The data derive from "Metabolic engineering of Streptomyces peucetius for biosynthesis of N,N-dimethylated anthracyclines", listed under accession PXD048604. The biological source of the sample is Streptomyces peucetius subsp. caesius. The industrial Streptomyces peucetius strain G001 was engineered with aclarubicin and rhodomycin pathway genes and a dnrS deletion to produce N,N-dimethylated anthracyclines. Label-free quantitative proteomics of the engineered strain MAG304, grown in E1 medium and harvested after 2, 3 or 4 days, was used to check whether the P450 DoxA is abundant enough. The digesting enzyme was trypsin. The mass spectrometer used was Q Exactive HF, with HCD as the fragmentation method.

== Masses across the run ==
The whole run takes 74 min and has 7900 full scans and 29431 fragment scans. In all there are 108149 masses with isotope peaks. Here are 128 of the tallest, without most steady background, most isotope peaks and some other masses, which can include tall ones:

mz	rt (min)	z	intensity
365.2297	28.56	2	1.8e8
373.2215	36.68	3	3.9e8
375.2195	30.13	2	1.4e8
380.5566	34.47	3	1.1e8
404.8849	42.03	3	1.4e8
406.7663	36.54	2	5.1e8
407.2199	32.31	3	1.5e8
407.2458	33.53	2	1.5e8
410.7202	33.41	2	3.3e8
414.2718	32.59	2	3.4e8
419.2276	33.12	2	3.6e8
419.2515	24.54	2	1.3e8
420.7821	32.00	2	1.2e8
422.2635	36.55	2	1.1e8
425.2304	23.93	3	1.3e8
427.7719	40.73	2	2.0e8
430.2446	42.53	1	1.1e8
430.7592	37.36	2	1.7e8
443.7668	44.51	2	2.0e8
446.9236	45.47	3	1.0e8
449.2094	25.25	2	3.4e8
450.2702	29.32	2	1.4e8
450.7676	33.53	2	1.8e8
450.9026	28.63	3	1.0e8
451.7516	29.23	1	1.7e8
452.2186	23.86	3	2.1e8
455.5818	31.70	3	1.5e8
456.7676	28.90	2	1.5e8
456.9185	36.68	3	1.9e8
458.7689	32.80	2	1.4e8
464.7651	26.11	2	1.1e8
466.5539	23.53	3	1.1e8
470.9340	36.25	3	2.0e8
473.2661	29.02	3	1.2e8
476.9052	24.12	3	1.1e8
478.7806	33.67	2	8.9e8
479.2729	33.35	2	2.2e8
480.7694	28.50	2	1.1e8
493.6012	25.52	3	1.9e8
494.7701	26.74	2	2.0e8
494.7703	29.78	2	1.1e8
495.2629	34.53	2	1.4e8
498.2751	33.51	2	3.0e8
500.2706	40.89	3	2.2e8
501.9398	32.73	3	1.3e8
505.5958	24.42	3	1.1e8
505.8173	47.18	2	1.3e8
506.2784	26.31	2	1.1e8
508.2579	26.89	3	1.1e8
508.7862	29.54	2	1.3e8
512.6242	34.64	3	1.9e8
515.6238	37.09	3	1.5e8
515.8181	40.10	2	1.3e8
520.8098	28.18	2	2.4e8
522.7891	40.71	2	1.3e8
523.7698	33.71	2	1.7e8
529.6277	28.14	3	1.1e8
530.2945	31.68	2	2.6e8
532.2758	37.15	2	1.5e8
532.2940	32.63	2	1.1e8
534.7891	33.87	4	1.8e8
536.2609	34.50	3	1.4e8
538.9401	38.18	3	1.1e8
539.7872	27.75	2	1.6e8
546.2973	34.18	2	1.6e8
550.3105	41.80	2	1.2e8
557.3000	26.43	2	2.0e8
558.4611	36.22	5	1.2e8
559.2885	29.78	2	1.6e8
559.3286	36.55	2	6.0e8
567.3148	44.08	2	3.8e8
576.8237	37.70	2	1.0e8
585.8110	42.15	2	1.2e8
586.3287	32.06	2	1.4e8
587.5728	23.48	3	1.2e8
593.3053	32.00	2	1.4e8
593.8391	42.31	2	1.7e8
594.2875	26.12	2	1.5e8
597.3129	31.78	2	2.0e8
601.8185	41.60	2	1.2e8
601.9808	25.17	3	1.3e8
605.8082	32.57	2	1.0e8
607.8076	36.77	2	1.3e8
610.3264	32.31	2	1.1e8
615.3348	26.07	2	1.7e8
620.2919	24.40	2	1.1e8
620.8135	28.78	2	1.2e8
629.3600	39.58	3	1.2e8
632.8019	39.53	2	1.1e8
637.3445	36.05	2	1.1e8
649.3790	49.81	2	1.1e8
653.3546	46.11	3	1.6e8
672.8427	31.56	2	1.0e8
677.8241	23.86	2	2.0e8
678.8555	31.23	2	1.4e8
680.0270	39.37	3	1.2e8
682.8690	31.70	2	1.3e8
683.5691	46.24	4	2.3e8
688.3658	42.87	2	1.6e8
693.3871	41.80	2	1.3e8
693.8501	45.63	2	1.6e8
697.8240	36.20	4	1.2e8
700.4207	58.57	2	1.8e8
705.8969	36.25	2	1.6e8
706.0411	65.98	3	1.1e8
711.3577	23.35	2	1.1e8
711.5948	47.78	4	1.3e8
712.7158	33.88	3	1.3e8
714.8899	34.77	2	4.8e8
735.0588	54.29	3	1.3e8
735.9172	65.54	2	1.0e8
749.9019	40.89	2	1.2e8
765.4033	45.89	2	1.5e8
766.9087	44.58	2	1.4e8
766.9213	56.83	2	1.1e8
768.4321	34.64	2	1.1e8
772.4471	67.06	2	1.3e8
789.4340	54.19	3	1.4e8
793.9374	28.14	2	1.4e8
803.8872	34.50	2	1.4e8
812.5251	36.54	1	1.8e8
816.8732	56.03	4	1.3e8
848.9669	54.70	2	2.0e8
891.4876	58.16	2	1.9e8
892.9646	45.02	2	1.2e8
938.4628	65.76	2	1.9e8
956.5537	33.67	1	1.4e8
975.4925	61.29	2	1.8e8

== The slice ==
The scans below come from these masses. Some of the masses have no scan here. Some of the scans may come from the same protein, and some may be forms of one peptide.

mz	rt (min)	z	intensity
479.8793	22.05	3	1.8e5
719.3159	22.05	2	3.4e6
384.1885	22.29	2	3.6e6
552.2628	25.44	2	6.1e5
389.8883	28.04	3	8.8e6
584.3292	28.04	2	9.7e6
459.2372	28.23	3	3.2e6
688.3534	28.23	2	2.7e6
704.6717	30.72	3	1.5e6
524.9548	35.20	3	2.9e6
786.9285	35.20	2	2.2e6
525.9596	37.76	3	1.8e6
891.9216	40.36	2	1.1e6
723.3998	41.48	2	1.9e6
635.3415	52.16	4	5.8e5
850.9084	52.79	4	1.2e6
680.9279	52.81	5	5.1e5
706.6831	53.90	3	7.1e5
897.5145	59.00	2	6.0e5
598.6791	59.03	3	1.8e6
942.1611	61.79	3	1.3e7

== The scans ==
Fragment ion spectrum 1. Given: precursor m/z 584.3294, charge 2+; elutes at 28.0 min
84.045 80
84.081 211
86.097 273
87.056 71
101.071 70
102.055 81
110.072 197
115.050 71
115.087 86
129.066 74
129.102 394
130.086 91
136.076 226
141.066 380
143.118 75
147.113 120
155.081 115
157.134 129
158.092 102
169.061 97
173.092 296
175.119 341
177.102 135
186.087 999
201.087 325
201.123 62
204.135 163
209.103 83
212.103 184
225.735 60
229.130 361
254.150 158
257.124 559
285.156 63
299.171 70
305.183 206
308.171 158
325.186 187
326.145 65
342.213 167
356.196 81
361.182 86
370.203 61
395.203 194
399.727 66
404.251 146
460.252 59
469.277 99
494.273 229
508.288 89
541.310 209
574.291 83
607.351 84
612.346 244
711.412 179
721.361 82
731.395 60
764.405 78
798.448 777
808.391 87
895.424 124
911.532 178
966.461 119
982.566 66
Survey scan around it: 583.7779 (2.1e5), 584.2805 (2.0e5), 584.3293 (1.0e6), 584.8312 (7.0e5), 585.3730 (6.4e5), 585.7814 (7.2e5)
Assignments:
147.113	y1+
204.135	y2+
305.183	y3+
404.251	y4+
541.310	y5+
612.346	y6+
711.412	y7+
798.448	y8+
399.727	y8++
911.532	y9+
982.566	y10+
115.050	b2+
186.087	b3+
257.124	b4+
764.405	b9+
129.102	y1-H2O+
130.086	y1-NH3+
87.056	a2+
158.092	a3+
229.130	a4+
101.071	internal GA-CO
129.066	internal GA
201.123	internal LS
209.103	internal AH
308.171	internal VAH
395.203	internal SVAH
84.081	imm. K-NH3
86.097	imm. L/I
110.072	imm. H
Call: GGAALSVAHVTGK (0.99)

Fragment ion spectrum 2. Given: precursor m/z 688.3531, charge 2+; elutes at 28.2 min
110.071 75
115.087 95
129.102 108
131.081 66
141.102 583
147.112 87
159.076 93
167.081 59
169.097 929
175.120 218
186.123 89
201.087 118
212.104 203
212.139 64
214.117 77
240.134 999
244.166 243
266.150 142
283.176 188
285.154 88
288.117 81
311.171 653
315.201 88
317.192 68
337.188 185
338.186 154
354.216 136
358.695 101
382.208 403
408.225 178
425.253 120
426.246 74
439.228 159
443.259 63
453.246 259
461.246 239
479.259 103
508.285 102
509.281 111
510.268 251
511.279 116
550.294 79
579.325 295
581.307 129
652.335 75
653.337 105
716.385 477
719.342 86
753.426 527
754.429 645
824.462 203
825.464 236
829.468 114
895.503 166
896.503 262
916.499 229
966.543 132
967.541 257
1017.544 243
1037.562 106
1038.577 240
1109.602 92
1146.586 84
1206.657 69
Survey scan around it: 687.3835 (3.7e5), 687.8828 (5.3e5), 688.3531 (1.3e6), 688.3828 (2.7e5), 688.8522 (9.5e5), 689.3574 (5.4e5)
Assignments:
175.120	y1+
338.186	y2+
508.285	y4+
579.325	y5+
716.385	y6+
358.695	y6++
829.468	y7+
916.499	y8+
1017.544	y9+
509.281	y9++
1146.586	y10+
159.076	b2+
212.104	b3-H2O+
131.081	a2+
110.071	imm. H
Call: ASAETSIHAAVYR (0.99)

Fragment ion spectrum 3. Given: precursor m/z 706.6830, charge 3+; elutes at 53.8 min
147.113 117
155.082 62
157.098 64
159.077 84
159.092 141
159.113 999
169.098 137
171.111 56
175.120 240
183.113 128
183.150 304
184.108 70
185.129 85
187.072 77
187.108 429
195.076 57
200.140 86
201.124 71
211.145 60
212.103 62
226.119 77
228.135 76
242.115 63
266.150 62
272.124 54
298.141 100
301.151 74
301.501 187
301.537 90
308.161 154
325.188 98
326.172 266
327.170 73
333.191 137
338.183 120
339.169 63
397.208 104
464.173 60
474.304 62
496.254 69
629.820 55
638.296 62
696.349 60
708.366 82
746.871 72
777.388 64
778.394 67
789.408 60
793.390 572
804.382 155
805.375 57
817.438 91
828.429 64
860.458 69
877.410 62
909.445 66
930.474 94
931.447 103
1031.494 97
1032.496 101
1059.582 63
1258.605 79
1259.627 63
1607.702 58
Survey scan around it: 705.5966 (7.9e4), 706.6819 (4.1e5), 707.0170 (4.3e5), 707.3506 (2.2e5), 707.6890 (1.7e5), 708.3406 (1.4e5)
Assignments:
147.113	y1+
333.191	y2+
496.254	y3+
696.349	y5+
793.390	y6+
1031.494	y8+
1258.605	y10+
629.820	y10++
746.871	y12++
804.382	y13++
909.445	y15++
187.108	b2+
301.151	b3+
169.098	b2-H2O+
159.113	a2+
159.077	internal DA-CO
183.150	internal PI-CO
184.108	internal NP-CO
187.072	internal DA
200.140	internal NL-CO
211.145	internal PI
212.103	internal NP
228.135	internal NL
298.141	internal PAE
325.188	internal NPI
326.172	internal PID
397.208	internal PIDA
159.092	imm. W
1032.496	y8+ iso1
Call: SVNPIDAYNLTHPAEYWK (0.99)

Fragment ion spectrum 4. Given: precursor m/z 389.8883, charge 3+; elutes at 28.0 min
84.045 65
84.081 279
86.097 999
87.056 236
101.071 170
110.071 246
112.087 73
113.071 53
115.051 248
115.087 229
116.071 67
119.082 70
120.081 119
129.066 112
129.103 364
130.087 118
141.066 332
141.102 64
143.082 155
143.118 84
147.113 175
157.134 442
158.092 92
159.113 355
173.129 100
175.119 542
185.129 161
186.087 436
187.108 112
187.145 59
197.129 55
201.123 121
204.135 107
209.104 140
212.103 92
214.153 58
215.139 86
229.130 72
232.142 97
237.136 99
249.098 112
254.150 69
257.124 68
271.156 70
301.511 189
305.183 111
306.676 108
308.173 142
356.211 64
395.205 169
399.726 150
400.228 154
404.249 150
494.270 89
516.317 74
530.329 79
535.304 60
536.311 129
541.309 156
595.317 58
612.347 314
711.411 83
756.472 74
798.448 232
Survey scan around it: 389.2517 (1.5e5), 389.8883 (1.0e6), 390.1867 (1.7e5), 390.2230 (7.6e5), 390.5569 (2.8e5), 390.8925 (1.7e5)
Same neutral mass as scan 1, in a different charge state and at about the same time. The peaks in common include that scan's y2+, y3+, y4+, y5+, y6+, y7+, y8+ and y8++.
Assignments:
147.113	y1+
204.135	y2+
305.183	y3+
404.249	y4+
541.309	y5+
271.156	y5++
612.347	y6+
306.676	y6++
711.411	y7+
356.211	y7++
798.448	y8+
399.726	y8++
115.051	b2+
186.087	b3+
257.124	b4+
129.103	y1-H2O+
130.087	y1-NH3+
187.108	y2-NH3+
595.317	y6-NH3+
87.056	a2+
158.092	a3+
229.130	a4+
101.071	internal GA-CO
115.087	internal AA-CO
129.066	internal GA
143.082	internal AA
157.134	internal AL-CO
173.129	internal LS-CO
185.129	internal AL
201.123	internal LS
209.104	internal AH
237.136	internal HV
308.173	internal VAH
395.205	internal SVAH
84.081	imm. K-NH3
86.097	imm. L/I
110.071	imm. H
400.228	y8++ iso1
Call: GGAALSVAHVTGK (0.99)

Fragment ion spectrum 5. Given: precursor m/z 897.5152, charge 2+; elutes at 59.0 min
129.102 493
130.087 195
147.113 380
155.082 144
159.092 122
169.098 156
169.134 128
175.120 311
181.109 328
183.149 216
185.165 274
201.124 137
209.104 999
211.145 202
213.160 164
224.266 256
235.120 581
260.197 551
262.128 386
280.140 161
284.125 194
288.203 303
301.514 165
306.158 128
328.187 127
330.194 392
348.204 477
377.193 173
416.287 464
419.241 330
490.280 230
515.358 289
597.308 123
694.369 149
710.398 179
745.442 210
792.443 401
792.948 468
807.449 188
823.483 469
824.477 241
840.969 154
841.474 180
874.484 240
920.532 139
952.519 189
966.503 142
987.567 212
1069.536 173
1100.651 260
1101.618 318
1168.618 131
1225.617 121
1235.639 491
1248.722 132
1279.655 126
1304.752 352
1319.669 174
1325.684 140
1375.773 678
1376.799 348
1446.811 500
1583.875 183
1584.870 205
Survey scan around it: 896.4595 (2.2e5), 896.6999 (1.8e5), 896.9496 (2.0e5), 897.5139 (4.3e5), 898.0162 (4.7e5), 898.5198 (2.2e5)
Assignments:
147.113	y1+
260.197	y2+
416.287	y4+
515.358	y5+
745.442	y7+
874.484	y8+
987.567	y9+
1100.651	y10+
1304.752	y12+
1375.773	y13+
1446.811	y14+
1583.875	y15+
792.443	y15++
840.969	y16++
211.145	b2+
348.204	b3+
419.241	b4+
490.280	b5+
694.369	b7+
807.449	b8+
920.532	b9+
1279.655	b12+
129.102	y1-H2O+
130.087	y1-NH3+
330.194	b3-H2O+
183.149	a2+
181.109	internal HA-CO
209.104	internal HA
235.120	internal PH
280.140	internal HAA
306.158	internal PHA
377.193	internal PHAA
792.948	y15++ iso1
841.474	y16++ iso1
1584.870	y15+ iso1
Call: LPHAAGFLIETEVGVLK (0.99)
Apparently also in the isolation window: VLDAGADKPLDFLTPADEPNPALGVR/3 at m/z 897.81, with y1+ 175.120, b2+ 213.160, b3+ 328.187, y8+ 823.483, y9+ 952.519, y12+ 1235.639

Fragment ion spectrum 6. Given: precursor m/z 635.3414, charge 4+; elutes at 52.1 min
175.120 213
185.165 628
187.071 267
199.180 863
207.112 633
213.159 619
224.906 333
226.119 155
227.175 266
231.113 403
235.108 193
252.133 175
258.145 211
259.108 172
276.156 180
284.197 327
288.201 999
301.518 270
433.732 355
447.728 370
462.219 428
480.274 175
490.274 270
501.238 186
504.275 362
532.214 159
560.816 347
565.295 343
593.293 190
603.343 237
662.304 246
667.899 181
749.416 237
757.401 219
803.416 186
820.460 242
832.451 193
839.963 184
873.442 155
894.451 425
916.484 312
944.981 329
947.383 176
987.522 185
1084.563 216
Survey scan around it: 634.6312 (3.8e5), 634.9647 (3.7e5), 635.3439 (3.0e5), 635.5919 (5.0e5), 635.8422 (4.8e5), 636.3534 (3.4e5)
Assignments: none made
Call: none found

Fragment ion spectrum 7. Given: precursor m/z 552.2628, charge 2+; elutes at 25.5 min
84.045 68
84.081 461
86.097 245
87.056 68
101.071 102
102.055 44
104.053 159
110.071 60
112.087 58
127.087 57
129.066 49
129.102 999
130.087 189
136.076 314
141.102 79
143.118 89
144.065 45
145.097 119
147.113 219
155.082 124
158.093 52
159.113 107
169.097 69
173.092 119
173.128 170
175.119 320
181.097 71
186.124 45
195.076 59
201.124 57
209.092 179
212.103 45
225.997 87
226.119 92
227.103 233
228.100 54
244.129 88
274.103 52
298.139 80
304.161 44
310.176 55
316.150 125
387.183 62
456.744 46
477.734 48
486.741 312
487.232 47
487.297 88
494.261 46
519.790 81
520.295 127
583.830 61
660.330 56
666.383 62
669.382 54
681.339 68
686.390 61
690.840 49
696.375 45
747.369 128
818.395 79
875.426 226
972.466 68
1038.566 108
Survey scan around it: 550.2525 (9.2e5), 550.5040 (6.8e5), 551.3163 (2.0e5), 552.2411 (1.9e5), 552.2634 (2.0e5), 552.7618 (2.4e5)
Assignments: none made
Call: none found

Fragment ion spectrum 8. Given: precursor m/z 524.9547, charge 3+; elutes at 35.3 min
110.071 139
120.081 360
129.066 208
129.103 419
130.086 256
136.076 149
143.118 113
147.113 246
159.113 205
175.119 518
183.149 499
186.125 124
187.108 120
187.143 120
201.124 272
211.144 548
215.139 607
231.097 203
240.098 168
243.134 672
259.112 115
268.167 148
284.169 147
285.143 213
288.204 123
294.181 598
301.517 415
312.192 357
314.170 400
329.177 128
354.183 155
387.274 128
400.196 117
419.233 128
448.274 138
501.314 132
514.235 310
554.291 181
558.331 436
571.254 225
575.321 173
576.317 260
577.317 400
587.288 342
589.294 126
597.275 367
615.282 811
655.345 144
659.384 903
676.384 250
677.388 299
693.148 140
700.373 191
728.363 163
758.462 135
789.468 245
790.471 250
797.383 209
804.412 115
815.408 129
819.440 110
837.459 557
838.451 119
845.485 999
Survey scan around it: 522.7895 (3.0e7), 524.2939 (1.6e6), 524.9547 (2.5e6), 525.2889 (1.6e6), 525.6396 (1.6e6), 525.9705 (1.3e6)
Assignments:
175.119	y1+
288.204	y2+
387.274	y3+
501.314	y4+
558.331	y5+
659.384	y6+
758.462	y7+
845.485	y8+
400.196	b3+
514.235	b4+
615.282	b5+
728.363	b6+
815.408	b7+
597.275	b5-H2O+
797.383	b7-H2O+
587.288	a5+
700.373	a6+
Call: (cam)-RGENTISVTGNVLR (0.65); else RGE(cam)NTISVTGNVLR (0.05)

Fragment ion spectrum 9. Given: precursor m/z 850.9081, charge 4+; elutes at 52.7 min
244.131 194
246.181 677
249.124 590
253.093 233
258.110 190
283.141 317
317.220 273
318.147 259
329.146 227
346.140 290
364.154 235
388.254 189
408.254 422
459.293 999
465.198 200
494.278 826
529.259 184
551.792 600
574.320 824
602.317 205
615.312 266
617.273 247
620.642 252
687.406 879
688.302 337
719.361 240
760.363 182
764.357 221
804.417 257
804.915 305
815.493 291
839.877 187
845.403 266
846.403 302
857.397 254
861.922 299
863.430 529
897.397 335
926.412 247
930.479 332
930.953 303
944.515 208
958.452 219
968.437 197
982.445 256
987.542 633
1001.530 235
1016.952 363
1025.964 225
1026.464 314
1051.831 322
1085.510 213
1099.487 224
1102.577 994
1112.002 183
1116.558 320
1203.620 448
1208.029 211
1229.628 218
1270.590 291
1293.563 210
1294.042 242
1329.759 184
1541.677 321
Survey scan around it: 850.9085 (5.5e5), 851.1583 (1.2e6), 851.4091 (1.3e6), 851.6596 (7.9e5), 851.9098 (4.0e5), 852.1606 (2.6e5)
Assignments:
246.181	y2+
317.220	y3+
388.254	y4+
459.293	y5+
574.320	y6+
687.406	y7+
815.493	y8+
408.254	y8++
987.542	y10+
494.278	y10++
1102.577	y11+
551.792	y11++
1203.620	y12+
602.317	y12++
719.361	y14++
804.417	y16++
861.922	y17++
620.642	y18+++
249.124	b2+
364.154	b3+
465.198	b4+
764.357	b7+
863.430	b8+
1541.677	b13+
839.877	b14++
897.397	b15++
982.445	b17++
1025.964	b18++
1099.487	b19++
1293.563	b23++
1085.510	b30+++
346.140	b3-H2O+
845.403	b8-H2O+
1016.952	b18-H2O++
846.403	parent-H2O++++
244.131	internal DK
253.093	internal HD
258.110	internal DAA
329.146	internal DAAA
804.915	y16++ iso1
1026.464	b18++ iso1
Call: FTDTGNKVFEC(cam)ELHDGLSFTN(deam)GDKLDAAAVK (0.99)

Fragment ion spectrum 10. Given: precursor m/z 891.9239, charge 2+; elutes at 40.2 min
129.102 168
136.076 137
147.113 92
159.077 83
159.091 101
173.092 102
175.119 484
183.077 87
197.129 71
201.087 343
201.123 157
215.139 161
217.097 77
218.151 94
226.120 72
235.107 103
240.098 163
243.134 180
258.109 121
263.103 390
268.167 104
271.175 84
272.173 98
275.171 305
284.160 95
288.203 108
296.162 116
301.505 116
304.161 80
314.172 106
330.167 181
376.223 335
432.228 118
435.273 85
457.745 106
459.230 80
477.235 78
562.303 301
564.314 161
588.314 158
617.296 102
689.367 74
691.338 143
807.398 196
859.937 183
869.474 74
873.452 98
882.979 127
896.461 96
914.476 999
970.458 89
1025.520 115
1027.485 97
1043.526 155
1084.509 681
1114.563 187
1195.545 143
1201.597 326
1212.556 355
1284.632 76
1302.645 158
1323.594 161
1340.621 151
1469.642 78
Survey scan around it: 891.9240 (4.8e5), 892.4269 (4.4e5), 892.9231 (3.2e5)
Assignments:
175.119	y1+
288.203	y2+
435.273	y3+
564.314	y4+
807.398	y6+
970.458	y7+
1027.485	y8+
1084.509	y9+
1212.556	y10+
1340.621	y11+
201.087	b2+
314.172	b3+
271.175	y2-NH3+
1195.545	y10-NH3+
1323.594	y11-NH3+
183.077	b2-H2O+
296.162	b3-H2O+
173.092	a2+
136.076	imm. Y
Call: EALEQQGGYNEEFIR (0.99)
Protein: Glycosyltransferase family 2 protein (OGH68_13860, A0ABY6I9D7)

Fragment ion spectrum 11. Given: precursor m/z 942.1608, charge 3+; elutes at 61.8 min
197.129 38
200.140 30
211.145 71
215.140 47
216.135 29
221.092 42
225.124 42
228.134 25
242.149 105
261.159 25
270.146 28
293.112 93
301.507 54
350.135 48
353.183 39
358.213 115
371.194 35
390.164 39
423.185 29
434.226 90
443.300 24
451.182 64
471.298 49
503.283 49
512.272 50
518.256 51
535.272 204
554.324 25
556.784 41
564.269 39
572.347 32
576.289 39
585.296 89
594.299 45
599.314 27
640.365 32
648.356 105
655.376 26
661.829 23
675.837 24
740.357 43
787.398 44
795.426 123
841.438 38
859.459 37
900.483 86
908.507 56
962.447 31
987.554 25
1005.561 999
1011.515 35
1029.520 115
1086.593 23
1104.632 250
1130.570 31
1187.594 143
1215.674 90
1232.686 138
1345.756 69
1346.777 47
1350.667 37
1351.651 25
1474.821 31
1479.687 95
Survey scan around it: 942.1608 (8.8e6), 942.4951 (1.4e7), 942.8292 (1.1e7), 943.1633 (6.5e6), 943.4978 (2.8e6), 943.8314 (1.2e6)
Assignments:
434.226	y4+
535.272	y5+
648.356	y6+
795.426	y7+
908.507	y8+
1005.561	y9+
503.283	y9++
1104.632	y10+
1232.686	y11+
1345.756	y12+
1474.821	y13+
390.164	b5+
518.256	b6+
787.398	b9+
900.483	b10+
1029.520	b11+
1130.570	b12+
1187.594	b13+
594.299	b13++
1350.667	b14+
675.837	b14++
1479.687	b15+
740.357	b15++
987.554	y9-H2O+
1215.674	y11-NH3+
1011.515	b11-H2O+
556.784	b12-H2O++
585.296	b13-H2O++
197.129	internal VP
200.140	internal QV-CO
211.145	internal PL
215.140	internal TL
216.135	internal SK
221.092	internal GY
228.134	internal QV
242.149	internal IQ
261.159	internal LF
270.146	internal PAT
293.112	internal YE
350.135	internal GYE
353.183	internal EIQ-H2O
358.213	internal PLF
371.194	internal EIQ
451.182	internal ETGY
471.298	internal PLFI
512.272	internal PATLE
572.347	internal PLFIT
Call: STGGSKPATLETGYEIQVPLFITTGEK (0.99)
Protein: Elongation factor P (efp, A0ABY6I264)

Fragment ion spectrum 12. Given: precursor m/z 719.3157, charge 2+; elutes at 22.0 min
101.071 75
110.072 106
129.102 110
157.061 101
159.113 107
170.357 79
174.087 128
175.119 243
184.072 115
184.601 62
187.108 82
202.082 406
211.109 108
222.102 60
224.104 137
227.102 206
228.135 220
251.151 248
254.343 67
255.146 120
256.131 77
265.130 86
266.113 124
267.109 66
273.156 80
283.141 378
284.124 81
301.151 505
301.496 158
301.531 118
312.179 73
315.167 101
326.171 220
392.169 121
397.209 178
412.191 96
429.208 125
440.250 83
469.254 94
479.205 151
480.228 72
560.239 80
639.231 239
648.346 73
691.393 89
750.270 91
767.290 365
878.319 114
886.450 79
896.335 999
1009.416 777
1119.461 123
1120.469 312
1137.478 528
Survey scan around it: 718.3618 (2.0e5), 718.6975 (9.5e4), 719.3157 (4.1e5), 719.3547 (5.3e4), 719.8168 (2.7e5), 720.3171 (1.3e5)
Assignments:
175.119	y1+
392.169	y3+
479.205	y4+
639.231	y5+
767.290	y6+
896.335	y7+
1009.416	y8+
1137.478	y9+
202.082	b2+
301.151	b3+
429.208	b4+
750.270	y6-NH3+
878.319	y7-H2O+
1119.461	y9-H2O+
560.239	y9-H2O++
184.072	b2-H2O+
283.141	b3-H2O+
284.124	b3-NH3+
174.087	a2+
273.156	a3+
159.113	internal SV-CO
187.108	internal SV
228.135	internal VQ
315.167	internal SVQ
101.071	imm. Q
Call: NSVQIEQC(cam)SGC(cam)R (0.99)

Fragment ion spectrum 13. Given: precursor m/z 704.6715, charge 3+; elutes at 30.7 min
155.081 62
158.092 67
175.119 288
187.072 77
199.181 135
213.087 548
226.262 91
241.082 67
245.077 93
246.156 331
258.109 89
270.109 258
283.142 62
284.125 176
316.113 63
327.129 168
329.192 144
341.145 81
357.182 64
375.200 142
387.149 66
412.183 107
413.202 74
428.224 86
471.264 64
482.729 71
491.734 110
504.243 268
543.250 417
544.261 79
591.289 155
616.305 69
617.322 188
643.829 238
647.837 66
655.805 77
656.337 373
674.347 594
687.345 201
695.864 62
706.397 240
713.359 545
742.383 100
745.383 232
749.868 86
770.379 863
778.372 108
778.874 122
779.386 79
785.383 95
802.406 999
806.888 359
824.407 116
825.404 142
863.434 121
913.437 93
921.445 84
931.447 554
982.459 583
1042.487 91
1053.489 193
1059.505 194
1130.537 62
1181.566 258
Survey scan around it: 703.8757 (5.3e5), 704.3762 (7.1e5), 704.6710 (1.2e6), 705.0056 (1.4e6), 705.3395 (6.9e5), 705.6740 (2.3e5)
Assignments:
175.119	y1+
246.156	y2+
375.200	y3+
504.243	y4+
617.322	y5+
674.347	y6+
745.383	y7+
802.406	y8+
931.447	y9+
1059.505	y10+
1130.537	y11+
785.383	y16++
428.224	b4+
543.250	b5+
656.337	b6+
713.359	b7+
357.182	b7++
770.379	b8+
982.459	b10+
491.734	b10++
1053.489	b11+
1181.566	b12+
655.805	b13++
158.092	y1-NH3+
913.437	y9-H2O+
1042.487	y10-NH3+
482.729	b10-H2O++
742.383	a8+
155.081	internal GP
187.072	internal DA
213.087	internal PD
245.077	internal ED
258.109	internal QE
270.109	internal GPD
284.125	internal PDA
316.113	internal AED
327.129	internal GGPD
341.145	internal GPDA
387.149	internal AAED
412.183	internal PDAQ
Call: RAAEDLGGPDAQEGAGLEEAR (0.99)
Apparently also in the isolation window: LLGGEIHAASEPGR/2 at m/z 703.88, with y3+ 329.192, y6+ 616.305, y7+ 687.345, y8+ 824.407

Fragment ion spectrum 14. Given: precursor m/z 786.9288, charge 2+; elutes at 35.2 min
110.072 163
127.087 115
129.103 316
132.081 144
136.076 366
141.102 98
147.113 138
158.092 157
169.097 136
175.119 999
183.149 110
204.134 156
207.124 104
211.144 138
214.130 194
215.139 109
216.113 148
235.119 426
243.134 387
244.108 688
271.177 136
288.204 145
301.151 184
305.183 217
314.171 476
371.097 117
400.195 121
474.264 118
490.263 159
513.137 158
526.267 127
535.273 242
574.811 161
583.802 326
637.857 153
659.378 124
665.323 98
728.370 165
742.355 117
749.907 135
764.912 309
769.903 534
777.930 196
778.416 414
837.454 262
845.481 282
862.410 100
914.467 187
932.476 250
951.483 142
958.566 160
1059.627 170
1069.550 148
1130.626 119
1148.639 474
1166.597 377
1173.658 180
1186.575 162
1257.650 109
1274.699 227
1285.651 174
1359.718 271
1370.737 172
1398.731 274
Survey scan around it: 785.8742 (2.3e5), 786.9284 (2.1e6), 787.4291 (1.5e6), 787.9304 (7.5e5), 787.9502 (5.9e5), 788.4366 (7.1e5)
Assignments:
175.119	y1+
288.204	y2+
659.378	y6+
845.481	y8+
958.566	y9+
1059.627	y10+
1173.658	y11+
1359.718	y13+
214.130	b1+
400.195	b3+
728.370	b6+
914.467	b8+
1186.575	b11+
1285.651	b12+
1398.731	b13+
158.092	y1-NH3+
271.177	y2-NH3+
1257.650	a12+
1370.737	a13+
777.930	parent-H2O++
778.416	parent-NH3++
Call: (cam)-RGENTISVTGNVLR (0.90)

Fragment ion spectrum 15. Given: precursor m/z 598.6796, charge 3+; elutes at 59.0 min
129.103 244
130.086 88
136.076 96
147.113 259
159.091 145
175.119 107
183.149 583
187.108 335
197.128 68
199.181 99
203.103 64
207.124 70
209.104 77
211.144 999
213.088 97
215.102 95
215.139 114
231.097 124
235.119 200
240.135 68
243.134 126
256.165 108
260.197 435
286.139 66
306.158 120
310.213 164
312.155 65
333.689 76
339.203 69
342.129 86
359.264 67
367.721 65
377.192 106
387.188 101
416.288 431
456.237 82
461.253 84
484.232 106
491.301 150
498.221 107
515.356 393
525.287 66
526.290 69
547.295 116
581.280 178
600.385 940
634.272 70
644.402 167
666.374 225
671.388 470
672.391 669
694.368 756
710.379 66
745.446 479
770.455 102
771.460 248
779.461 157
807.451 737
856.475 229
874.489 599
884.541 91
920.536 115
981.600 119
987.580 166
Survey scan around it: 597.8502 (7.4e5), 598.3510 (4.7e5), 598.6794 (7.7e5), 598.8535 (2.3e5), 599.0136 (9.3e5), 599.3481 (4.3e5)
Same neutral mass as scan 5, at another charge and at about the same time. Shared peaks include scan 5's b9+, y1+, y2+, y4+, y5+, y7+, y8+ and y9+.
Assignments:
147.113	y1+
260.197	y2+
359.264	y3+
416.288	y4+
515.356	y5+
644.402	y6+
745.446	y7+
874.489	y8+
987.580	y9+
211.144	b2+
547.295	b6+
694.368	b7+
807.451	b8+
920.536	b9+
129.103	y1-H2O+
130.086	y1-NH3+
856.475	y8-H2O+
183.149	a2+
666.374	a7+
779.461	a8+
203.103	internal ET-CO
207.124	internal PH-CO
209.104	internal HA
213.088	internal ET-H2O
215.139	internal IE-CO
231.097	internal ET
235.119	internal PH
243.134	internal IE
256.165	internal VGV
286.139	internal EVG
306.158	internal PHA
377.192	internal PHAA
387.188	internal TEVG
581.280	internal PHAAGF
Call: LPHAAGFLIETEVGVLK (0.99)
Apparently also in the isolation window: DVPLVPLWQK/2 at m/z 597.85, with b2+ 215.102, b3+ 312.155, y3+ 461.253, y5+ 671.388, y6+ 770.455

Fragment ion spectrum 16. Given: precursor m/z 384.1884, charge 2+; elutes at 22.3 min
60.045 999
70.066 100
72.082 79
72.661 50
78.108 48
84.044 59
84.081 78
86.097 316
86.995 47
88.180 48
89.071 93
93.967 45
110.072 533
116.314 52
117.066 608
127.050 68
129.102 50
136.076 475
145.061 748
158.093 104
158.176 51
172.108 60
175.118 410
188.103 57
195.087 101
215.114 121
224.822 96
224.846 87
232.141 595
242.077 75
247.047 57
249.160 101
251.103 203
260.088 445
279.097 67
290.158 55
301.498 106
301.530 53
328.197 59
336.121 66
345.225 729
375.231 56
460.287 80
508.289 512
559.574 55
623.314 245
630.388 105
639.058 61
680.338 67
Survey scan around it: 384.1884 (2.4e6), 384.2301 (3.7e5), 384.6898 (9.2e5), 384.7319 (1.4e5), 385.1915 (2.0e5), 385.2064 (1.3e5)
Assignments:
175.118	y1+
232.141	y2+
345.225	y3+
508.289	y4+
623.314	y5+
680.338	y6+
145.061	b2+
260.088	b3+
158.093	y1-NH3+
215.114	y2-NH3+
328.197	y3-NH3+
127.050	b2-H2O+
242.077	b3-H2O+
60.045	a1+
117.066	a2+
251.103	internal DY-CO
279.097	internal DY
336.121	internal GDY
86.097	imm. L/I
136.076	imm. Y
Call: SGDYLGR (0.99)
Protein: Elongation factor P (efp, A0ABY6I264)

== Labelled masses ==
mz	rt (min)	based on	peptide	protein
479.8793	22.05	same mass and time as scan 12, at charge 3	NSVQIEQC(cam)SGC(cam)R	-
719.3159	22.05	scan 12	NSVQIEQC(cam)SGC(cam)R	-
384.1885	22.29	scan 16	SGDYLGR	efp
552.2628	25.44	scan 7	unknown	-
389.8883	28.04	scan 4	GGAALSVAHVTGK	-
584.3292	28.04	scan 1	GGAALSVAHVTGK	-
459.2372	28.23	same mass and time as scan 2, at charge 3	ASAETSIHAAVYR	-
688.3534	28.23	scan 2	ASAETSIHAAVYR	-
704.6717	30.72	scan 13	RAAEDLGGPDAQEGAGLEEAR	-
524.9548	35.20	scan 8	(cam)-RGENTISVTGNVLR (uncertain)	-
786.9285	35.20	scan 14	(cam)-RGENTISVTGNVLR	-
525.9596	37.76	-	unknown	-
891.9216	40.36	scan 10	EALEQQGGYNEEFIR	Glycosyltransferase family 2 protein (A0ABY6I9D7)
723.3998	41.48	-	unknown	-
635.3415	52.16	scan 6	unknown	-
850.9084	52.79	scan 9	FTDTGNKVFEC(cam)ELHDGLSFTN(deam)GDKLDAAAVK	-
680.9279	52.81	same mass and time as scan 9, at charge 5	FTDTGNKVFEC(cam)ELHDGLSFTN(deam)GDKLDAAAVK	-
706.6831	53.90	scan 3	SVNPIDAYNLTHPAEYWK	-
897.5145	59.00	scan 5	LPHAAGFLIETEVGVLK	-
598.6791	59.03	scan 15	LPHAAGFLIETEVGVLK	-
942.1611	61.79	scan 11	STGGSKPATLETGYEIQVPLFITTGEK	efp

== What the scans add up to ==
- Scans 11 and 16: 2 peptides of Elongation factor P (efp, A0ABY6I264). These scans cover residues 146-172 and 179-185 of its 188 residues.